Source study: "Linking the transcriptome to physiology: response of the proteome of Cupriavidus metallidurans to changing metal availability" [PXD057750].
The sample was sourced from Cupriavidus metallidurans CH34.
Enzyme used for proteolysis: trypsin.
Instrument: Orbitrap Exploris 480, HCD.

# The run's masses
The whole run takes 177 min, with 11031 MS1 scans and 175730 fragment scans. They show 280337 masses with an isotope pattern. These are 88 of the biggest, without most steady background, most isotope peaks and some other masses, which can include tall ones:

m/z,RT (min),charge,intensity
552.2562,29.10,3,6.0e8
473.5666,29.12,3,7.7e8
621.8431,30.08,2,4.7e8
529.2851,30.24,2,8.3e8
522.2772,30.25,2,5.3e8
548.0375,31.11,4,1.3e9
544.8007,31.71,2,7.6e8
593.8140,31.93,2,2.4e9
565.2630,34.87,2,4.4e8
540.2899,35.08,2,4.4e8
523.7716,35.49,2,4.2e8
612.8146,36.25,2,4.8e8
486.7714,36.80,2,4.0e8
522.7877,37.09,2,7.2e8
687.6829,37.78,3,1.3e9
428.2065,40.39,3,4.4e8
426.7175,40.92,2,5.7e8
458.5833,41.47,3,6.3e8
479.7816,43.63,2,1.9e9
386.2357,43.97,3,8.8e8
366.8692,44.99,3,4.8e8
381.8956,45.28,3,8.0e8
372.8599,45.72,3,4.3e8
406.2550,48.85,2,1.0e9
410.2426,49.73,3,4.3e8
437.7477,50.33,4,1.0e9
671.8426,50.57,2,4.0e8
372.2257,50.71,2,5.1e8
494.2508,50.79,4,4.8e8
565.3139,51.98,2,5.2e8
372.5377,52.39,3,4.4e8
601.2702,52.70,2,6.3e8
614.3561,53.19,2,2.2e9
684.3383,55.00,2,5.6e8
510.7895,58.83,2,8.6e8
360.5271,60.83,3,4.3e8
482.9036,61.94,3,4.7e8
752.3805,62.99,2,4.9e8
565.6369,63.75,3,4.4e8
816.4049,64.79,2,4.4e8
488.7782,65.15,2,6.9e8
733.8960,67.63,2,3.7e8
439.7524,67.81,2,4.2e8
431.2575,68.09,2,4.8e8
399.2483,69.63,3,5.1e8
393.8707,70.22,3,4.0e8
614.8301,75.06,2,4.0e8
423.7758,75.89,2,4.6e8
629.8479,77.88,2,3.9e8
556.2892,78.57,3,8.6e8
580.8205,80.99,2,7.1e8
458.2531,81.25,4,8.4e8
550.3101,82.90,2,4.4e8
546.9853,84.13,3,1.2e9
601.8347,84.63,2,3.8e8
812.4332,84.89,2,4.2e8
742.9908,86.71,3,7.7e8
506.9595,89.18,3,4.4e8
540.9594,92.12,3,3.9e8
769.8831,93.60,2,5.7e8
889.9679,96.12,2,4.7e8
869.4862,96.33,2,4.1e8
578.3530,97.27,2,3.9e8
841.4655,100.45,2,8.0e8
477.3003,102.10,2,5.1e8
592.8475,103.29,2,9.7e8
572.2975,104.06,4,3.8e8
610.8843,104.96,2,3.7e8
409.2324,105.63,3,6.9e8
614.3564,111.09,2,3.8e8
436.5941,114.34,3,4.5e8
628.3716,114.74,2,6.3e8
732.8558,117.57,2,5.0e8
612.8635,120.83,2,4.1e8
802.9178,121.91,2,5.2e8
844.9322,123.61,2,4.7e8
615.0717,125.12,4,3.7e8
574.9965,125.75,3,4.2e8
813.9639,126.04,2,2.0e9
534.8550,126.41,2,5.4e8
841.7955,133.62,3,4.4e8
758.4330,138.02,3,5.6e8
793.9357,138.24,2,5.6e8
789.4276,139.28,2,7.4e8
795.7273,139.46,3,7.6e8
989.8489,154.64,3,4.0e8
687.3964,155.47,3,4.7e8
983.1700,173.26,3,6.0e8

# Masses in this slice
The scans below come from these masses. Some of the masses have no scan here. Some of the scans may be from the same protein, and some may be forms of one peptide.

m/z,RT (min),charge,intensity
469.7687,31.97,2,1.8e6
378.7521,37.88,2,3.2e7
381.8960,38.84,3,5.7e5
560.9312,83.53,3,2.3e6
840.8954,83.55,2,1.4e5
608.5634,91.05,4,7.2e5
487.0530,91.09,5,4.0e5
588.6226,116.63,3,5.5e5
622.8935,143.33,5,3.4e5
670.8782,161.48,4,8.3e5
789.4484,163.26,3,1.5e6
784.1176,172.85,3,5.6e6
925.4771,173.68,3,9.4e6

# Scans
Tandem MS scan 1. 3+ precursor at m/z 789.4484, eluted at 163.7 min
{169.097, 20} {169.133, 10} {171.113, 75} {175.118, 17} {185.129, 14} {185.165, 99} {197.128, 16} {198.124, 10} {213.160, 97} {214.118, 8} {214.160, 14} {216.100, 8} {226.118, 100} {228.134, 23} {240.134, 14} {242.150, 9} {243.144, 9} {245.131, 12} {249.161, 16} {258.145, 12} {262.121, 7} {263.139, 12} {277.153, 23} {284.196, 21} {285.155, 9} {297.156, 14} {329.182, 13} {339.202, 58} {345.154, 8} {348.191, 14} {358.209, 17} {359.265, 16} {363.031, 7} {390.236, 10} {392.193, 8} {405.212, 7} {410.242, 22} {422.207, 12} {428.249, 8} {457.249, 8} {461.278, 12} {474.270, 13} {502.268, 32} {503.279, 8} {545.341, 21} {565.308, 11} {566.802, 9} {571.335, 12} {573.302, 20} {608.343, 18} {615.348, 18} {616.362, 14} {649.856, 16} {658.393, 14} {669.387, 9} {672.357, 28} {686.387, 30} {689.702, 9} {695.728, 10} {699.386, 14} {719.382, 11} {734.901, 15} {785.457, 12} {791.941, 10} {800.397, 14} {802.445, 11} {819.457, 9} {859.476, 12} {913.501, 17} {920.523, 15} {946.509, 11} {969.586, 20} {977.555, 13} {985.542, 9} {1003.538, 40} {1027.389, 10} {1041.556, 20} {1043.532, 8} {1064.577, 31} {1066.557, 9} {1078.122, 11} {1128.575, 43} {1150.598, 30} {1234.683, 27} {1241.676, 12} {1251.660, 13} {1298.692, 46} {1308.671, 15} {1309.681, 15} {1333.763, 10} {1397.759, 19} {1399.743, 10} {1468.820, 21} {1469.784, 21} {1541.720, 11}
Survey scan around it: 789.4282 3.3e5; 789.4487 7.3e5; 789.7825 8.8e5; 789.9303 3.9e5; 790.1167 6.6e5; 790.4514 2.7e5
Assigned peaks: 185.17 a2 | 213.16 b2 | 339.20 internal PQL | 1298.69 y13 | 1128.58 y11 | 502.27 internal PQLY | 686.39 internal PQLYIA | 672.36 y6 | 228.13 internal AVG | 410.24 internal APQL | 284.20 b3 | 1468.82 y15 | 969.59 b9 | 1041.56 y10 | 1397.76 y14 | 615.35 internal PQLYI | 913.50 y8 | 358.21 y4-CH4SO | 649.86 y13 2+ | 734.90 y15 2+ | 920.52 y18-H2O 2+ | 240.13 internal GIS-H2O | 800.40 y7 | 348.19 internal YIA | 297.16 internal APQ | 699.39 y14 2+ | 977.56 y10-CH4SO | 329.18 internal ISGA | 422.21 y4 | 785.46 b7 | 258.15 internal GIS | 461.28 internal LYIA | 1241.68 y12 | 1333.76 y14-CH4SO | 242.15 internal GAI | 392.19 y7-NH3 2+ | 216.10 internal SGA | 457.25 y8 2+ | 405.21 internal QLY
Suggested sequence: IVAPQLYIAVGISGAIQHLAGM[+15.9949]K
Match probability: 0.99
Other possibilities: none found
Probable second peptide in the scan: VAVGTFGSGWAWLVK, charge 2, m/z 789.43; its peaks: 171.11 b2 | 359.27 y3 | 428.25 b5 | 1003.54 y9 | 1251.66 y11 | 1308.67 y12

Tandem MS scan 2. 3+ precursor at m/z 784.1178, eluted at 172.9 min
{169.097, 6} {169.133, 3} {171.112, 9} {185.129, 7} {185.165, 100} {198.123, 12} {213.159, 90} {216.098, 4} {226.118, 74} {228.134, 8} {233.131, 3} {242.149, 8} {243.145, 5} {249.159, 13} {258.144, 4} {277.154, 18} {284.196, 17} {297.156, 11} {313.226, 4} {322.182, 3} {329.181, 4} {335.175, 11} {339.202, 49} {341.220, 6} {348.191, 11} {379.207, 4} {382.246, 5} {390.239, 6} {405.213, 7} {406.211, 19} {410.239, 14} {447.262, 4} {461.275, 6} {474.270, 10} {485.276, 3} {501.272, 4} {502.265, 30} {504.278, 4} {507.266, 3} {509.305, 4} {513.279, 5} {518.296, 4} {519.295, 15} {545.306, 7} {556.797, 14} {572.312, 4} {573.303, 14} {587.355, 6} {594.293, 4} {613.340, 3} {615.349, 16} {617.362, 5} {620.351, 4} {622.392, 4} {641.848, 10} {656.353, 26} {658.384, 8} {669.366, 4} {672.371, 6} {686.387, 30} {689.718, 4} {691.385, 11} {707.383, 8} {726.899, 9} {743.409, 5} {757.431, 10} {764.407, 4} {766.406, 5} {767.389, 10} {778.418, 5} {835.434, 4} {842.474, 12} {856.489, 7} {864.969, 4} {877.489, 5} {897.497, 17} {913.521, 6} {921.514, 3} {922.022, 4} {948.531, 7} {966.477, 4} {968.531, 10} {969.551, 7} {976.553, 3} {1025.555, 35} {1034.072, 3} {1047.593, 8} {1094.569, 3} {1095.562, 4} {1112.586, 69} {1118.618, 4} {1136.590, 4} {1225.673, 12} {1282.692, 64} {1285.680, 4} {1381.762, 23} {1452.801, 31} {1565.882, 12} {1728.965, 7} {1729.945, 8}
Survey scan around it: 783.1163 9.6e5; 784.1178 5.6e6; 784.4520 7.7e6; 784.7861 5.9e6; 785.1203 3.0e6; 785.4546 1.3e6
Relative to scan 1, the neutral mass is about 15.99 Da lighter. Recurring here: that scan's b2 and b3. Moved by the same mass: scan 1's y4 to 406.21, y6 to 656.35, y8 to 897.50, y10 to 1025.56, y11 to 1112.59.
Assigned peaks: 185.17 a2 | 213.16 b2 | 226.12 internal PQ | 1112.59 y11 | 1282.69 y13 | 339.20 internal PQL | 1025.56 y10 | 1452.80 y15 | 502.27 y5-NH3 | 686.39 internal PQLYIA | 656.35 y6 | 1381.76 y14 | 406.21 y4 | 277.15 internal LY | 284.20 b3 | 897.50 y8 | 615.35 internal PQLYI | 519.30 y5 | 556.80 y11 2+ | 410.24 internal APQL | 249.16 internal LY-CO | 1225.67 y12 | 1565.88 y16 | 198.12 internal PQ-CO | 348.19 internal YIA | 297.16 internal APQ | 691.39 y14 2+ | 335.18 y3 | 767.39 y7-NH3 | 641.85 y13 2+ | 968.53 y9 | 171.11 internal VA | 726.90 y15 2+ | 228.13 internal AVG | 242.15 internal QL | 185.13 internal IA | 405.21 internal QLY | 390.24 internal LYI | 341.22 internal IAVG | 461.28 internal LYIA | 169.10 internal AP | 513.28 y10 2+ | 922.02 y18 2+ isotope | 864.97 y17 2+ | 379.21 internal IQH | 689.72 y20 3+ | 509.31 b5 | 329.18 internal ISGA | 447.26 internal YIAV | 622.39 b6 | 518.30 internal QLYI | 216.10 internal SGA | 258.14 internal GIS | 1095.56 y11-NH3 | 921.51 y18 2+ | 613.34 y12 2+ | 1094.57 y11-H2O | 1034.07 y20 2+
Suggested sequence: IVAPQLYIAVGISGAIQHLAGMK
Match probability: 0.99
Other possibilities: none found

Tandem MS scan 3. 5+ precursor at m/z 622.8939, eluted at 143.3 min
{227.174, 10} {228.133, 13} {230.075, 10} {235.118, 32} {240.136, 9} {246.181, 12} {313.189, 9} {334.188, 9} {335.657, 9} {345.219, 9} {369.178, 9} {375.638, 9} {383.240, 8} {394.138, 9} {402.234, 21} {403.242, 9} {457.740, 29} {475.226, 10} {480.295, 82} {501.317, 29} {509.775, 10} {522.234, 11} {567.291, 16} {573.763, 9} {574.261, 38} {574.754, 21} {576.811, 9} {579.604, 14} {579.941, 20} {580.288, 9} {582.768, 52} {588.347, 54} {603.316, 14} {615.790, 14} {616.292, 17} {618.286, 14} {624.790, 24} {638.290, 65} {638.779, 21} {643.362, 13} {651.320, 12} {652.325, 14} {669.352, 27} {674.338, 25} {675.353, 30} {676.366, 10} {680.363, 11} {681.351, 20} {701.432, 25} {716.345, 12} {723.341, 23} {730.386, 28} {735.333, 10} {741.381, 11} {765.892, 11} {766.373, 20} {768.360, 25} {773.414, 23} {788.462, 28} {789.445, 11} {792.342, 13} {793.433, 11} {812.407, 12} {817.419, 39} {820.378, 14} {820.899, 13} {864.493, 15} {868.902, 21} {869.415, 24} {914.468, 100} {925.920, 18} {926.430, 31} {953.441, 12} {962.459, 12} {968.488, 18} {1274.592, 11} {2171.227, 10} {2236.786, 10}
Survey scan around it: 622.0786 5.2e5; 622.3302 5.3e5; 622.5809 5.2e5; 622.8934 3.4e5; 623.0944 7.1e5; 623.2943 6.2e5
Assigned peaks: -
Suggested sequence: no reliable match

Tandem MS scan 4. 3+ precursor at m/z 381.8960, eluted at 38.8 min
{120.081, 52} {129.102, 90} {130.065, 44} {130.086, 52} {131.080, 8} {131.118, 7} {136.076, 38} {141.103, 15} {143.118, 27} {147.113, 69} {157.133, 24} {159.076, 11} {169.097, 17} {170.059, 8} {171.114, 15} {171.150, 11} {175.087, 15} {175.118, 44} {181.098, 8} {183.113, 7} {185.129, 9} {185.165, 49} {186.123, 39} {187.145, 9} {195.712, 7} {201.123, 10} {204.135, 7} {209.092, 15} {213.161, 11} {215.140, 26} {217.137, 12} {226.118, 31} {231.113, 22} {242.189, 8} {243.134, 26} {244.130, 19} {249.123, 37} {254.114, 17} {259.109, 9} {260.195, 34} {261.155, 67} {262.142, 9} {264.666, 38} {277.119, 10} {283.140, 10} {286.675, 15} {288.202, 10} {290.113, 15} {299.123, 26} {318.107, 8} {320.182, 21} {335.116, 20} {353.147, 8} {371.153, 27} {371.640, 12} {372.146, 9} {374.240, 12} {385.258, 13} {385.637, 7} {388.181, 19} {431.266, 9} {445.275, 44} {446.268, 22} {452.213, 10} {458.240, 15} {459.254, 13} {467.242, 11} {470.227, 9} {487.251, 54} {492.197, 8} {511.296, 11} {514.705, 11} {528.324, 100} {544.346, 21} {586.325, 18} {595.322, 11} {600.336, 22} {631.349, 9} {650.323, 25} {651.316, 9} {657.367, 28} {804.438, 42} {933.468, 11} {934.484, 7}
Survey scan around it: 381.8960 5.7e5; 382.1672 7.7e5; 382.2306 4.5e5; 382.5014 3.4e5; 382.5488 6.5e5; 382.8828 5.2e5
Assigned peaks: 129.10 y1-H2O | 147.11 y1 | 261.16 y2 | 487.25 b4 | 130.09 y1-NH3 | 445.28 y4 | 371.15 b3-NH3 | 600.34 b5 | 544.35 y5 | 388.18 b3 | 244.13 b4 2+ | 459.25 a4 | 374.24 y3 | 470.23 b4-NH3 | 131.08 y2 2+
Suggested sequence: DSK[+57.0215]VIVAINK
Match probability: 0.65
Other possibilities: [+57.0215]-DSKVIVAINK - 0.10

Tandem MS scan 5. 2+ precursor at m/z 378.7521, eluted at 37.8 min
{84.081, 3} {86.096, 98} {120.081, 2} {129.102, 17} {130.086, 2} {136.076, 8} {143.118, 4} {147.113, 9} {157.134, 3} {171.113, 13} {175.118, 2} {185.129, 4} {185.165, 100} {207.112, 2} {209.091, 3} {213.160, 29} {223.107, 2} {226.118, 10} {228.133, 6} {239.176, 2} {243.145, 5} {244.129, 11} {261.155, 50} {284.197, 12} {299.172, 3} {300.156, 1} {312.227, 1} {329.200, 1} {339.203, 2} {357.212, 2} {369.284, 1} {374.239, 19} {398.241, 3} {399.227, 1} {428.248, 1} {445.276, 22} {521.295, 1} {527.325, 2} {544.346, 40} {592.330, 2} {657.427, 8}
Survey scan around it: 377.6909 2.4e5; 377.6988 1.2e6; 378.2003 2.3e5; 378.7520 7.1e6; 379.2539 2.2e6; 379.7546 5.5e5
Assigned peaks: 185.17 a2 | 86.10 imm. L/I | 261.16 y2 | 544.35 y5 | 213.16 b2 | 445.28 y4 | 374.24 y3 | 129.10 y1-H2O | 171.11 internal VA | 284.20 internal IVA | 244.13 y2-NH3 | 147.11 y1 | 657.43 y6 | 228.13 internal IN | 243.15 y2-H2O | 143.12 internal VA-CO | 185.13 internal AI | 299.17 internal AIN | 157.13 internal AI-CO | 398.24 internal VAIN | 84.08 imm. K-NH3 | 357.21 y3-NH3 | 130.09 y1-NH3 | 312.23 b3 | 428.25 y4-NH3
Suggested sequence: VIVAINK
Match probability: 0.99
Other possibilities: none found

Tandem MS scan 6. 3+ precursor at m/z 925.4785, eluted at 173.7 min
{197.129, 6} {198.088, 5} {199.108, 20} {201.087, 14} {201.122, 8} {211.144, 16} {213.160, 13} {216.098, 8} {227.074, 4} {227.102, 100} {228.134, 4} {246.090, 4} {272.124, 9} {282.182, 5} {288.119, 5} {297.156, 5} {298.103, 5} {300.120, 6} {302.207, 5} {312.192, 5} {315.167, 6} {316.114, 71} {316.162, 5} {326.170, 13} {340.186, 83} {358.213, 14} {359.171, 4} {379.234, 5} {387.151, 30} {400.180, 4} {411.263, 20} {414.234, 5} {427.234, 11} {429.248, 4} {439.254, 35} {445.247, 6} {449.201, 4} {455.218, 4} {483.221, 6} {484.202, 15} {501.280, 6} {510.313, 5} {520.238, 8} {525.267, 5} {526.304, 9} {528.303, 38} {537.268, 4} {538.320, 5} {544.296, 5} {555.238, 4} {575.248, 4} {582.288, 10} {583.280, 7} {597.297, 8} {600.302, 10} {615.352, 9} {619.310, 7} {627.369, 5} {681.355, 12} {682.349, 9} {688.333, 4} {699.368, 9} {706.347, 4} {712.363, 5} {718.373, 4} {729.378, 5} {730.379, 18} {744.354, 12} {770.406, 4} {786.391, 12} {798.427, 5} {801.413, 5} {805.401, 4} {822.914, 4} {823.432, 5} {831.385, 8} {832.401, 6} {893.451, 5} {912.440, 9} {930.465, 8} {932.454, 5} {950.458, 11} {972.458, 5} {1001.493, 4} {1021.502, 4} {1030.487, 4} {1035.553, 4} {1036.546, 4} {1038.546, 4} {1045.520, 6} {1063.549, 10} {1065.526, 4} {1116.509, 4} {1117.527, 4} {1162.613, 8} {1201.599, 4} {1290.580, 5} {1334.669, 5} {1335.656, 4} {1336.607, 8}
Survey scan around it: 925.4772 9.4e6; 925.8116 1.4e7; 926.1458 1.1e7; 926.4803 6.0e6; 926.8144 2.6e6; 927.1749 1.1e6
Assigned peaks: 340.19 internal PEL | 316.11 b3 | 528.30 y5 | 439.25 internal VPEL | 387.15 b4 | 484.20 b5 | 358.21 internal PIF | 326.17 internal VPE | 744.35 b7 | 615.35 internal PIFSVA | 272.12 internal AEA | 912.44 b9-H2O | 930.47 b9 | 1336.61 b13 | 831.39 b8 | 315.17 internal NTV | 445.25 internal PIFS | 298.10 b3-H2O | 627.37 y6 | 414.23 internal NTVV | 282.18 internal API | 302.21 y3 | 297.16 internal NTV-H2O | 288.12 a3 | 429.25 internal APIF | 1001.49 b10 | 400.18 internal GDLN | 449.20 internal VADY | 1116.51 b11
Suggested sequence: DAEAPIFSVADYGLVGDLNTVVPELVA
Match probability: 0.99
Other possibilities: none found

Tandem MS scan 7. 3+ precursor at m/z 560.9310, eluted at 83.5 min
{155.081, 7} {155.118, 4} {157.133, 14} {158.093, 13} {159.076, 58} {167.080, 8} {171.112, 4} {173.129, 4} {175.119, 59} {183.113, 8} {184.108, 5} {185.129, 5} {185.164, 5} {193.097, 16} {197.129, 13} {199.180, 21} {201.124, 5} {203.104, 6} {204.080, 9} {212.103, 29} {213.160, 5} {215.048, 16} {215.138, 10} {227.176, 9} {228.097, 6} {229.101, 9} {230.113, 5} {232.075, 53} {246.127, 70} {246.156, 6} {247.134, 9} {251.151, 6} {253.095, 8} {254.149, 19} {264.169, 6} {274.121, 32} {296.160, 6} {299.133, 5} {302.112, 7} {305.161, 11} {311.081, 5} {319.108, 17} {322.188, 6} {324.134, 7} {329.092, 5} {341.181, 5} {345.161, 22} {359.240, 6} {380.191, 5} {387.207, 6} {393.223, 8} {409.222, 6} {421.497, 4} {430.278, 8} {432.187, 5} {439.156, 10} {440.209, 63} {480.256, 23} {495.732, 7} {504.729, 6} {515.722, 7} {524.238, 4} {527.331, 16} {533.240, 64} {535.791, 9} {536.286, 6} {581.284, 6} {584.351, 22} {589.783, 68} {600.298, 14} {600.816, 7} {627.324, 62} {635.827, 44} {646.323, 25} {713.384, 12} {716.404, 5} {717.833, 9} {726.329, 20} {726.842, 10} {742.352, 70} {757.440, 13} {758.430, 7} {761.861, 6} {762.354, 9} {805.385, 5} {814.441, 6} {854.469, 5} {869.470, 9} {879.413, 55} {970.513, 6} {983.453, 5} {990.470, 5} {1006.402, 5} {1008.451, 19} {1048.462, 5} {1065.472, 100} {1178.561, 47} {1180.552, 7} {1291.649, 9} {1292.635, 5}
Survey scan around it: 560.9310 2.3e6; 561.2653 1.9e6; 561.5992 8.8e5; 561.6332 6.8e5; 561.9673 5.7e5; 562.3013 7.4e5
Assigned peaks: 1065.47 y9 | 246.13 internal C[+57.0215]L-CO | 742.35 y6 | 589.78 y10 2+ | 533.24 y9 2+ | 440.21 y7 2+ | 627.32 y5 | 175.12 y1 | 159.08 b2 | 879.41 y7 | 232.08 internal AC[+57.0215] | 1178.56 y10 | 274.12 internal C[+57.0215]L | 212.10 b3-H2O | 646.32 y11 2+ | 480.26 y4 | 345.16 internal AC[+57.0215]L | 199.18 internal LL-CO | 1008.45 y8 | 319.11 internal SAC[+57.0215] | 158.09 y1-NH3 | 305.16 y2-NH3 | 439.16 internal GEHD | 227.18 internal LL | 1291.65 y11 | 717.83 y12-NH3 2+ | 204.08 internal AC[+57.0215]-CO | 253.10 internal HD | 393.22 y3 | 761.86 y13 2+ | 322.19 y2 | 504.73 y8 2+ | 387.21 internal C[+57.0215]LL | 230.11 b3 | 524.24 y9-H2O 2+ | 171.11 internal LG
Suggested sequence: ASAC[+57.0215]LLGEHDFSAFR
Match probability: 0.99
Other possibilities: none found

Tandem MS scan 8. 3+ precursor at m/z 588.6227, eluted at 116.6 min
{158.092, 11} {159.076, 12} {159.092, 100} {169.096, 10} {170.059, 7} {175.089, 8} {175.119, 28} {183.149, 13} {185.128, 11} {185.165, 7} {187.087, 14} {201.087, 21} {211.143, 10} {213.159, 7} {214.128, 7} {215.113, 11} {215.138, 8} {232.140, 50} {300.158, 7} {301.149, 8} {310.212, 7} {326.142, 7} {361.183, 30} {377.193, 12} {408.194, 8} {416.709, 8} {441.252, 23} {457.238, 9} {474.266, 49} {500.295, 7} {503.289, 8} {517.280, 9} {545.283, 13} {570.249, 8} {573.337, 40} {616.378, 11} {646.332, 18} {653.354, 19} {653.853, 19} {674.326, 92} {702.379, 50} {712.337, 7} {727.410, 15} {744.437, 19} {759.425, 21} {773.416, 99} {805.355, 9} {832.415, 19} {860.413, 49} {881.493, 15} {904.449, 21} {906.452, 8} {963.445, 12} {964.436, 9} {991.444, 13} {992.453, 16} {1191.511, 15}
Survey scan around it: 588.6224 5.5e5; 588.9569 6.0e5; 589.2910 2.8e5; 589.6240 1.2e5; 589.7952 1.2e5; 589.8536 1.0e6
Assigned peaks: 159.09 imm. W | 773.42 y7 | 674.33 b6 | 702.38 y6 | 232.14 y2 | 860.41 b7 | 474.27 y4 | 573.34 y5 | 361.18 y3 | 175.12 y1 | 904.45 y8 | 201.09 internal AE | 832.42 a7 | 646.33 a6 | 992.45 b8 isotope | 991.44 b8 | 545.28 b5 | 963.45 a8 | 377.19 b3 | 158.09 y1-NH3 | 215.11 y2-NH3 | 169.10 internal PA | 457.24 y4-NH3 | 214.13 b2 | 213.16 internal VL | 300.16 internal AEV | 185.17 internal VL-CO
Suggested sequence: GRYPAEWMAEVLEGR
Match probability: 0.99
Other possibilities: none found

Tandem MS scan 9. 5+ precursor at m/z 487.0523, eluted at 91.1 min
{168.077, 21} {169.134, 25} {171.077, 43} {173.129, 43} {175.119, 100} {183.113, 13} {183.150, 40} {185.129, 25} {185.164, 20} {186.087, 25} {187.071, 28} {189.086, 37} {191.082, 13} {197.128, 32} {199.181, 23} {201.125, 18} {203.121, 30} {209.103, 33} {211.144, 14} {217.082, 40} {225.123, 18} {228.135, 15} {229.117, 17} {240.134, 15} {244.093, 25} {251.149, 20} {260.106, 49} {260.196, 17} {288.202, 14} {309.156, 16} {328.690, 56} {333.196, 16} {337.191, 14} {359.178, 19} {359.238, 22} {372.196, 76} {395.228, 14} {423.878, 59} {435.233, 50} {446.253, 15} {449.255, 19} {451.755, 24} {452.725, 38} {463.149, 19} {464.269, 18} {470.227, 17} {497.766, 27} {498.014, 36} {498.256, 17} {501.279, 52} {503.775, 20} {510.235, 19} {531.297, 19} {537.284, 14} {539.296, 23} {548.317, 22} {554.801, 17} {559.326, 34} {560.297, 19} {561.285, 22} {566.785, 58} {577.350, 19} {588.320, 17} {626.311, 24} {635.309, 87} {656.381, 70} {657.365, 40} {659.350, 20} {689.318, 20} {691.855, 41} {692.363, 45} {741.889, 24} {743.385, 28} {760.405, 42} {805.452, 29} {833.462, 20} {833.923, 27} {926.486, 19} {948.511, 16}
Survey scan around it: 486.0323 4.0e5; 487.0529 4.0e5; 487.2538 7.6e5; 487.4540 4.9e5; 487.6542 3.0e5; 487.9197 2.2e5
Assigned peaks: 175.12 y1 | 635.31 y10 2+ | 423.88 y10 3+ | 566.79 y9 2+ | 692.36 y11 2+ isotope | 691.86 y11 2+ | 217.08 b2 | 452.73 y7 2+ | 189.09 a2 | 833.92 y14 2+ | 244.09 internal DAG | 626.31 y10-H2O 2+ | 561.29 y4 | 510.24 y8 2+ | 228.14 internal AGV | 446.25 y3 | 537.28 y13 3+
Suggested sequence: TDAGVHALGQVIHLDTELDRDR
Match probability: 0.99
Other possibilities: none found

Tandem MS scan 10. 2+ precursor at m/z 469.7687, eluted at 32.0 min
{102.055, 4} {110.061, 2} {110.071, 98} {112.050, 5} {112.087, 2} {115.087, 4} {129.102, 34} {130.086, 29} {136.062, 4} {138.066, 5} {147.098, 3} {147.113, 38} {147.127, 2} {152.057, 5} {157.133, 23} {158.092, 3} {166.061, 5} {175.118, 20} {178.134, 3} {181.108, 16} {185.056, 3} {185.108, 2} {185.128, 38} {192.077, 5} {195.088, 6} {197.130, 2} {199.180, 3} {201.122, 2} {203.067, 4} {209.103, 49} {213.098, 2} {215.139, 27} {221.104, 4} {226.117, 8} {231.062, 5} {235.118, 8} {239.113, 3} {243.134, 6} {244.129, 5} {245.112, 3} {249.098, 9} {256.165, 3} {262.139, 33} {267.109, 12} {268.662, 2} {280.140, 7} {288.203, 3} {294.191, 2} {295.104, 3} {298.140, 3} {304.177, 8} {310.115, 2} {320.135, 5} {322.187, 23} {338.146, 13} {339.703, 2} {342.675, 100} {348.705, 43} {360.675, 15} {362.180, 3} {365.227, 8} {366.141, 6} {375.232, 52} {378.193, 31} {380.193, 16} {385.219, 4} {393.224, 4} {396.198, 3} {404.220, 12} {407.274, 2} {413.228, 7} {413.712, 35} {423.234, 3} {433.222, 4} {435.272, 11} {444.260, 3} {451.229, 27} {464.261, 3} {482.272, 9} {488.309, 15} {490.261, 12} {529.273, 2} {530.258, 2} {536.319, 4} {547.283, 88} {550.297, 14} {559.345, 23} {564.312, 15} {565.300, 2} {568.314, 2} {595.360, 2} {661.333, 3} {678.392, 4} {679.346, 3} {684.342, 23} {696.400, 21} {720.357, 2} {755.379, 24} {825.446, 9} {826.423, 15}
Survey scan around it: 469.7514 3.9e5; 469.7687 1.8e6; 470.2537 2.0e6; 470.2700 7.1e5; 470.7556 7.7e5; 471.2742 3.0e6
Assigned peaks: 110.07 imm. H | 185.13 b2 | 147.11 y1 | 129.10 y1-H2O | 262.14 y2 | 130.09 y1-NH3 | 322.19 b3 | 157.13 a2 | 404.22 y7-H2O 2+ | 435.27 b4 | 825.45 y7 | 304.18 b3-H2O | 413.23 y7 2+ | 244.13 y2-H2O | 102.06 imm. E | 245.11 y2-NH3 | 407.27 a4 | 294.19 a3
Suggested sequence: IAHLIEDK
Match probability: 0.75
Other possibilities: none found

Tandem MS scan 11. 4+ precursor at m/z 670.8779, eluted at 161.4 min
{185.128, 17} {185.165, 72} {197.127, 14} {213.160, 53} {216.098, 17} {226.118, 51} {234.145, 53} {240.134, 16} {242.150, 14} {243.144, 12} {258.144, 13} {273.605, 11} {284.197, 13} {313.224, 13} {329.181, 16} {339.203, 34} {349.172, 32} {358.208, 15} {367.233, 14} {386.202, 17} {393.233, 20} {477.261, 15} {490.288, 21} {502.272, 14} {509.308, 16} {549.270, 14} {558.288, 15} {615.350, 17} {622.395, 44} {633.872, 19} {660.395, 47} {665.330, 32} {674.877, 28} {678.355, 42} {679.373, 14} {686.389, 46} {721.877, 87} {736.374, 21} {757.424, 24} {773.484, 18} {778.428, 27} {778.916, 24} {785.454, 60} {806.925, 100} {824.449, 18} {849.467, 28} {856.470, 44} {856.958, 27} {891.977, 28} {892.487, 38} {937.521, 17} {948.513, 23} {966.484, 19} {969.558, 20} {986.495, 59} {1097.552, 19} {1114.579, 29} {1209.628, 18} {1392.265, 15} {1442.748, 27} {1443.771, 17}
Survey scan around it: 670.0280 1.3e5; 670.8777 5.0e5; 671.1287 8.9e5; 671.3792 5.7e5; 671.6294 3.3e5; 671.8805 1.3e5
Against scan 2, the neutral mass is about 330.15 Da heavier. Recurring here: scan 2's b2, b3, b5 and b6. Moved by the same mass, divided by the ion's charge: scan 2's y3 to 665.33 (y6 here), y4 to 736.37 (y7 here), y6 to 986.50 (y9 here), y10 2+ to 678.36 (y13 2+ here), y11 to 1442.75 (y14 here).
Assigned peaks: 806.93 y16 2+ | 721.88 y14 2+ | 185.17 a2 | 785.45 b7 | 986.50 y9 | 213.16 b2 | 234.15 y2 | 226.12 internal PQ | 686.39 internal PQLYIA | 622.40 b6 | 856.47 y17 2+ | 678.36 y13 2+ | 892.49 y18 2+ isotope | 339.20 internal PQL | 349.17 y3 | 665.33 y6 | 1114.58 y10 | 891.98 y18 2+ | 849.47 y8 | 1442.75 y14 | 778.43 y15 2+ | 948.51 y19 2+ | 736.37 y7 | 969.56 b9 | 1097.55 y10-NH3 | 1209.63 y11-H2O | 615.35 internal PQLYI | 185.13 internal IA | 216.10 internal SGA | 509.31 b5 | 240.13 internal GIS-H2O | 329.18 internal ISGA | 477.26 y4 | 242.15 internal QL | 549.27 y10-NH3 2+ | 284.20 b3 | 258.14 internal GIS
Suggested sequence: IVAPQLYIAVGISGAIQHLAGMKDSK
Match probability: 0.99
Other possibilities: none found

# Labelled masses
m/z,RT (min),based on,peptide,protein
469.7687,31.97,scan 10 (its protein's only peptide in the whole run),IAHLIEDK (uncertain),"rep, if the peptide is right (rests on one peptide)"
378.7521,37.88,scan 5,VIVAINK,etfA
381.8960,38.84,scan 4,DSK[+57.0215]VIVAINK (uncertain),"etfA, if the peptide is right"
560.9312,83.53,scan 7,ASAC[+57.0215]LLGEHDFSAFR,truA
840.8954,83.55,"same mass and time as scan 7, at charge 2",ASAC[+57.0215]LLGEHDFSAFR,truA
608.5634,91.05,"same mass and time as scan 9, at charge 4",TDAGVHALGQVIHLDTELDRDR,truA
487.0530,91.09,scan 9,TDAGVHALGQVIHLDTELDRDR,truA
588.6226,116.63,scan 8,GRYPAEWMAEVLEGR,truA
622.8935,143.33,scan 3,unlabelled,-
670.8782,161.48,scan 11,IVAPQLYIAVGISGAIQHLAGMKDSK,etfA
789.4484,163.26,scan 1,IVAPQLYIAVGISGAIQHLAGM[+15.9949]K,etfA
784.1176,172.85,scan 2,IVAPQLYIAVGISGAIQHLAGMK,etfA
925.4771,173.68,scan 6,DAEAPIFSVADYGLVGDLNTVVPELVA,etfA

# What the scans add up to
- Scans 1, 2, 5, 6 and 11: 4 peptides of Electron transfer flavoprotein subunit alpha (etfA, Q1LQF2). These scans cover residues 249-308 of its 311 residues. Scan 4 may belong here too.
- Scans 7, 8 and 9: 3 peptides of tRNA pseudouridine synthase A (truA, Q1LKI0). These scans cover residues 53-74, 149-163 and 215-229 of its 278 residues.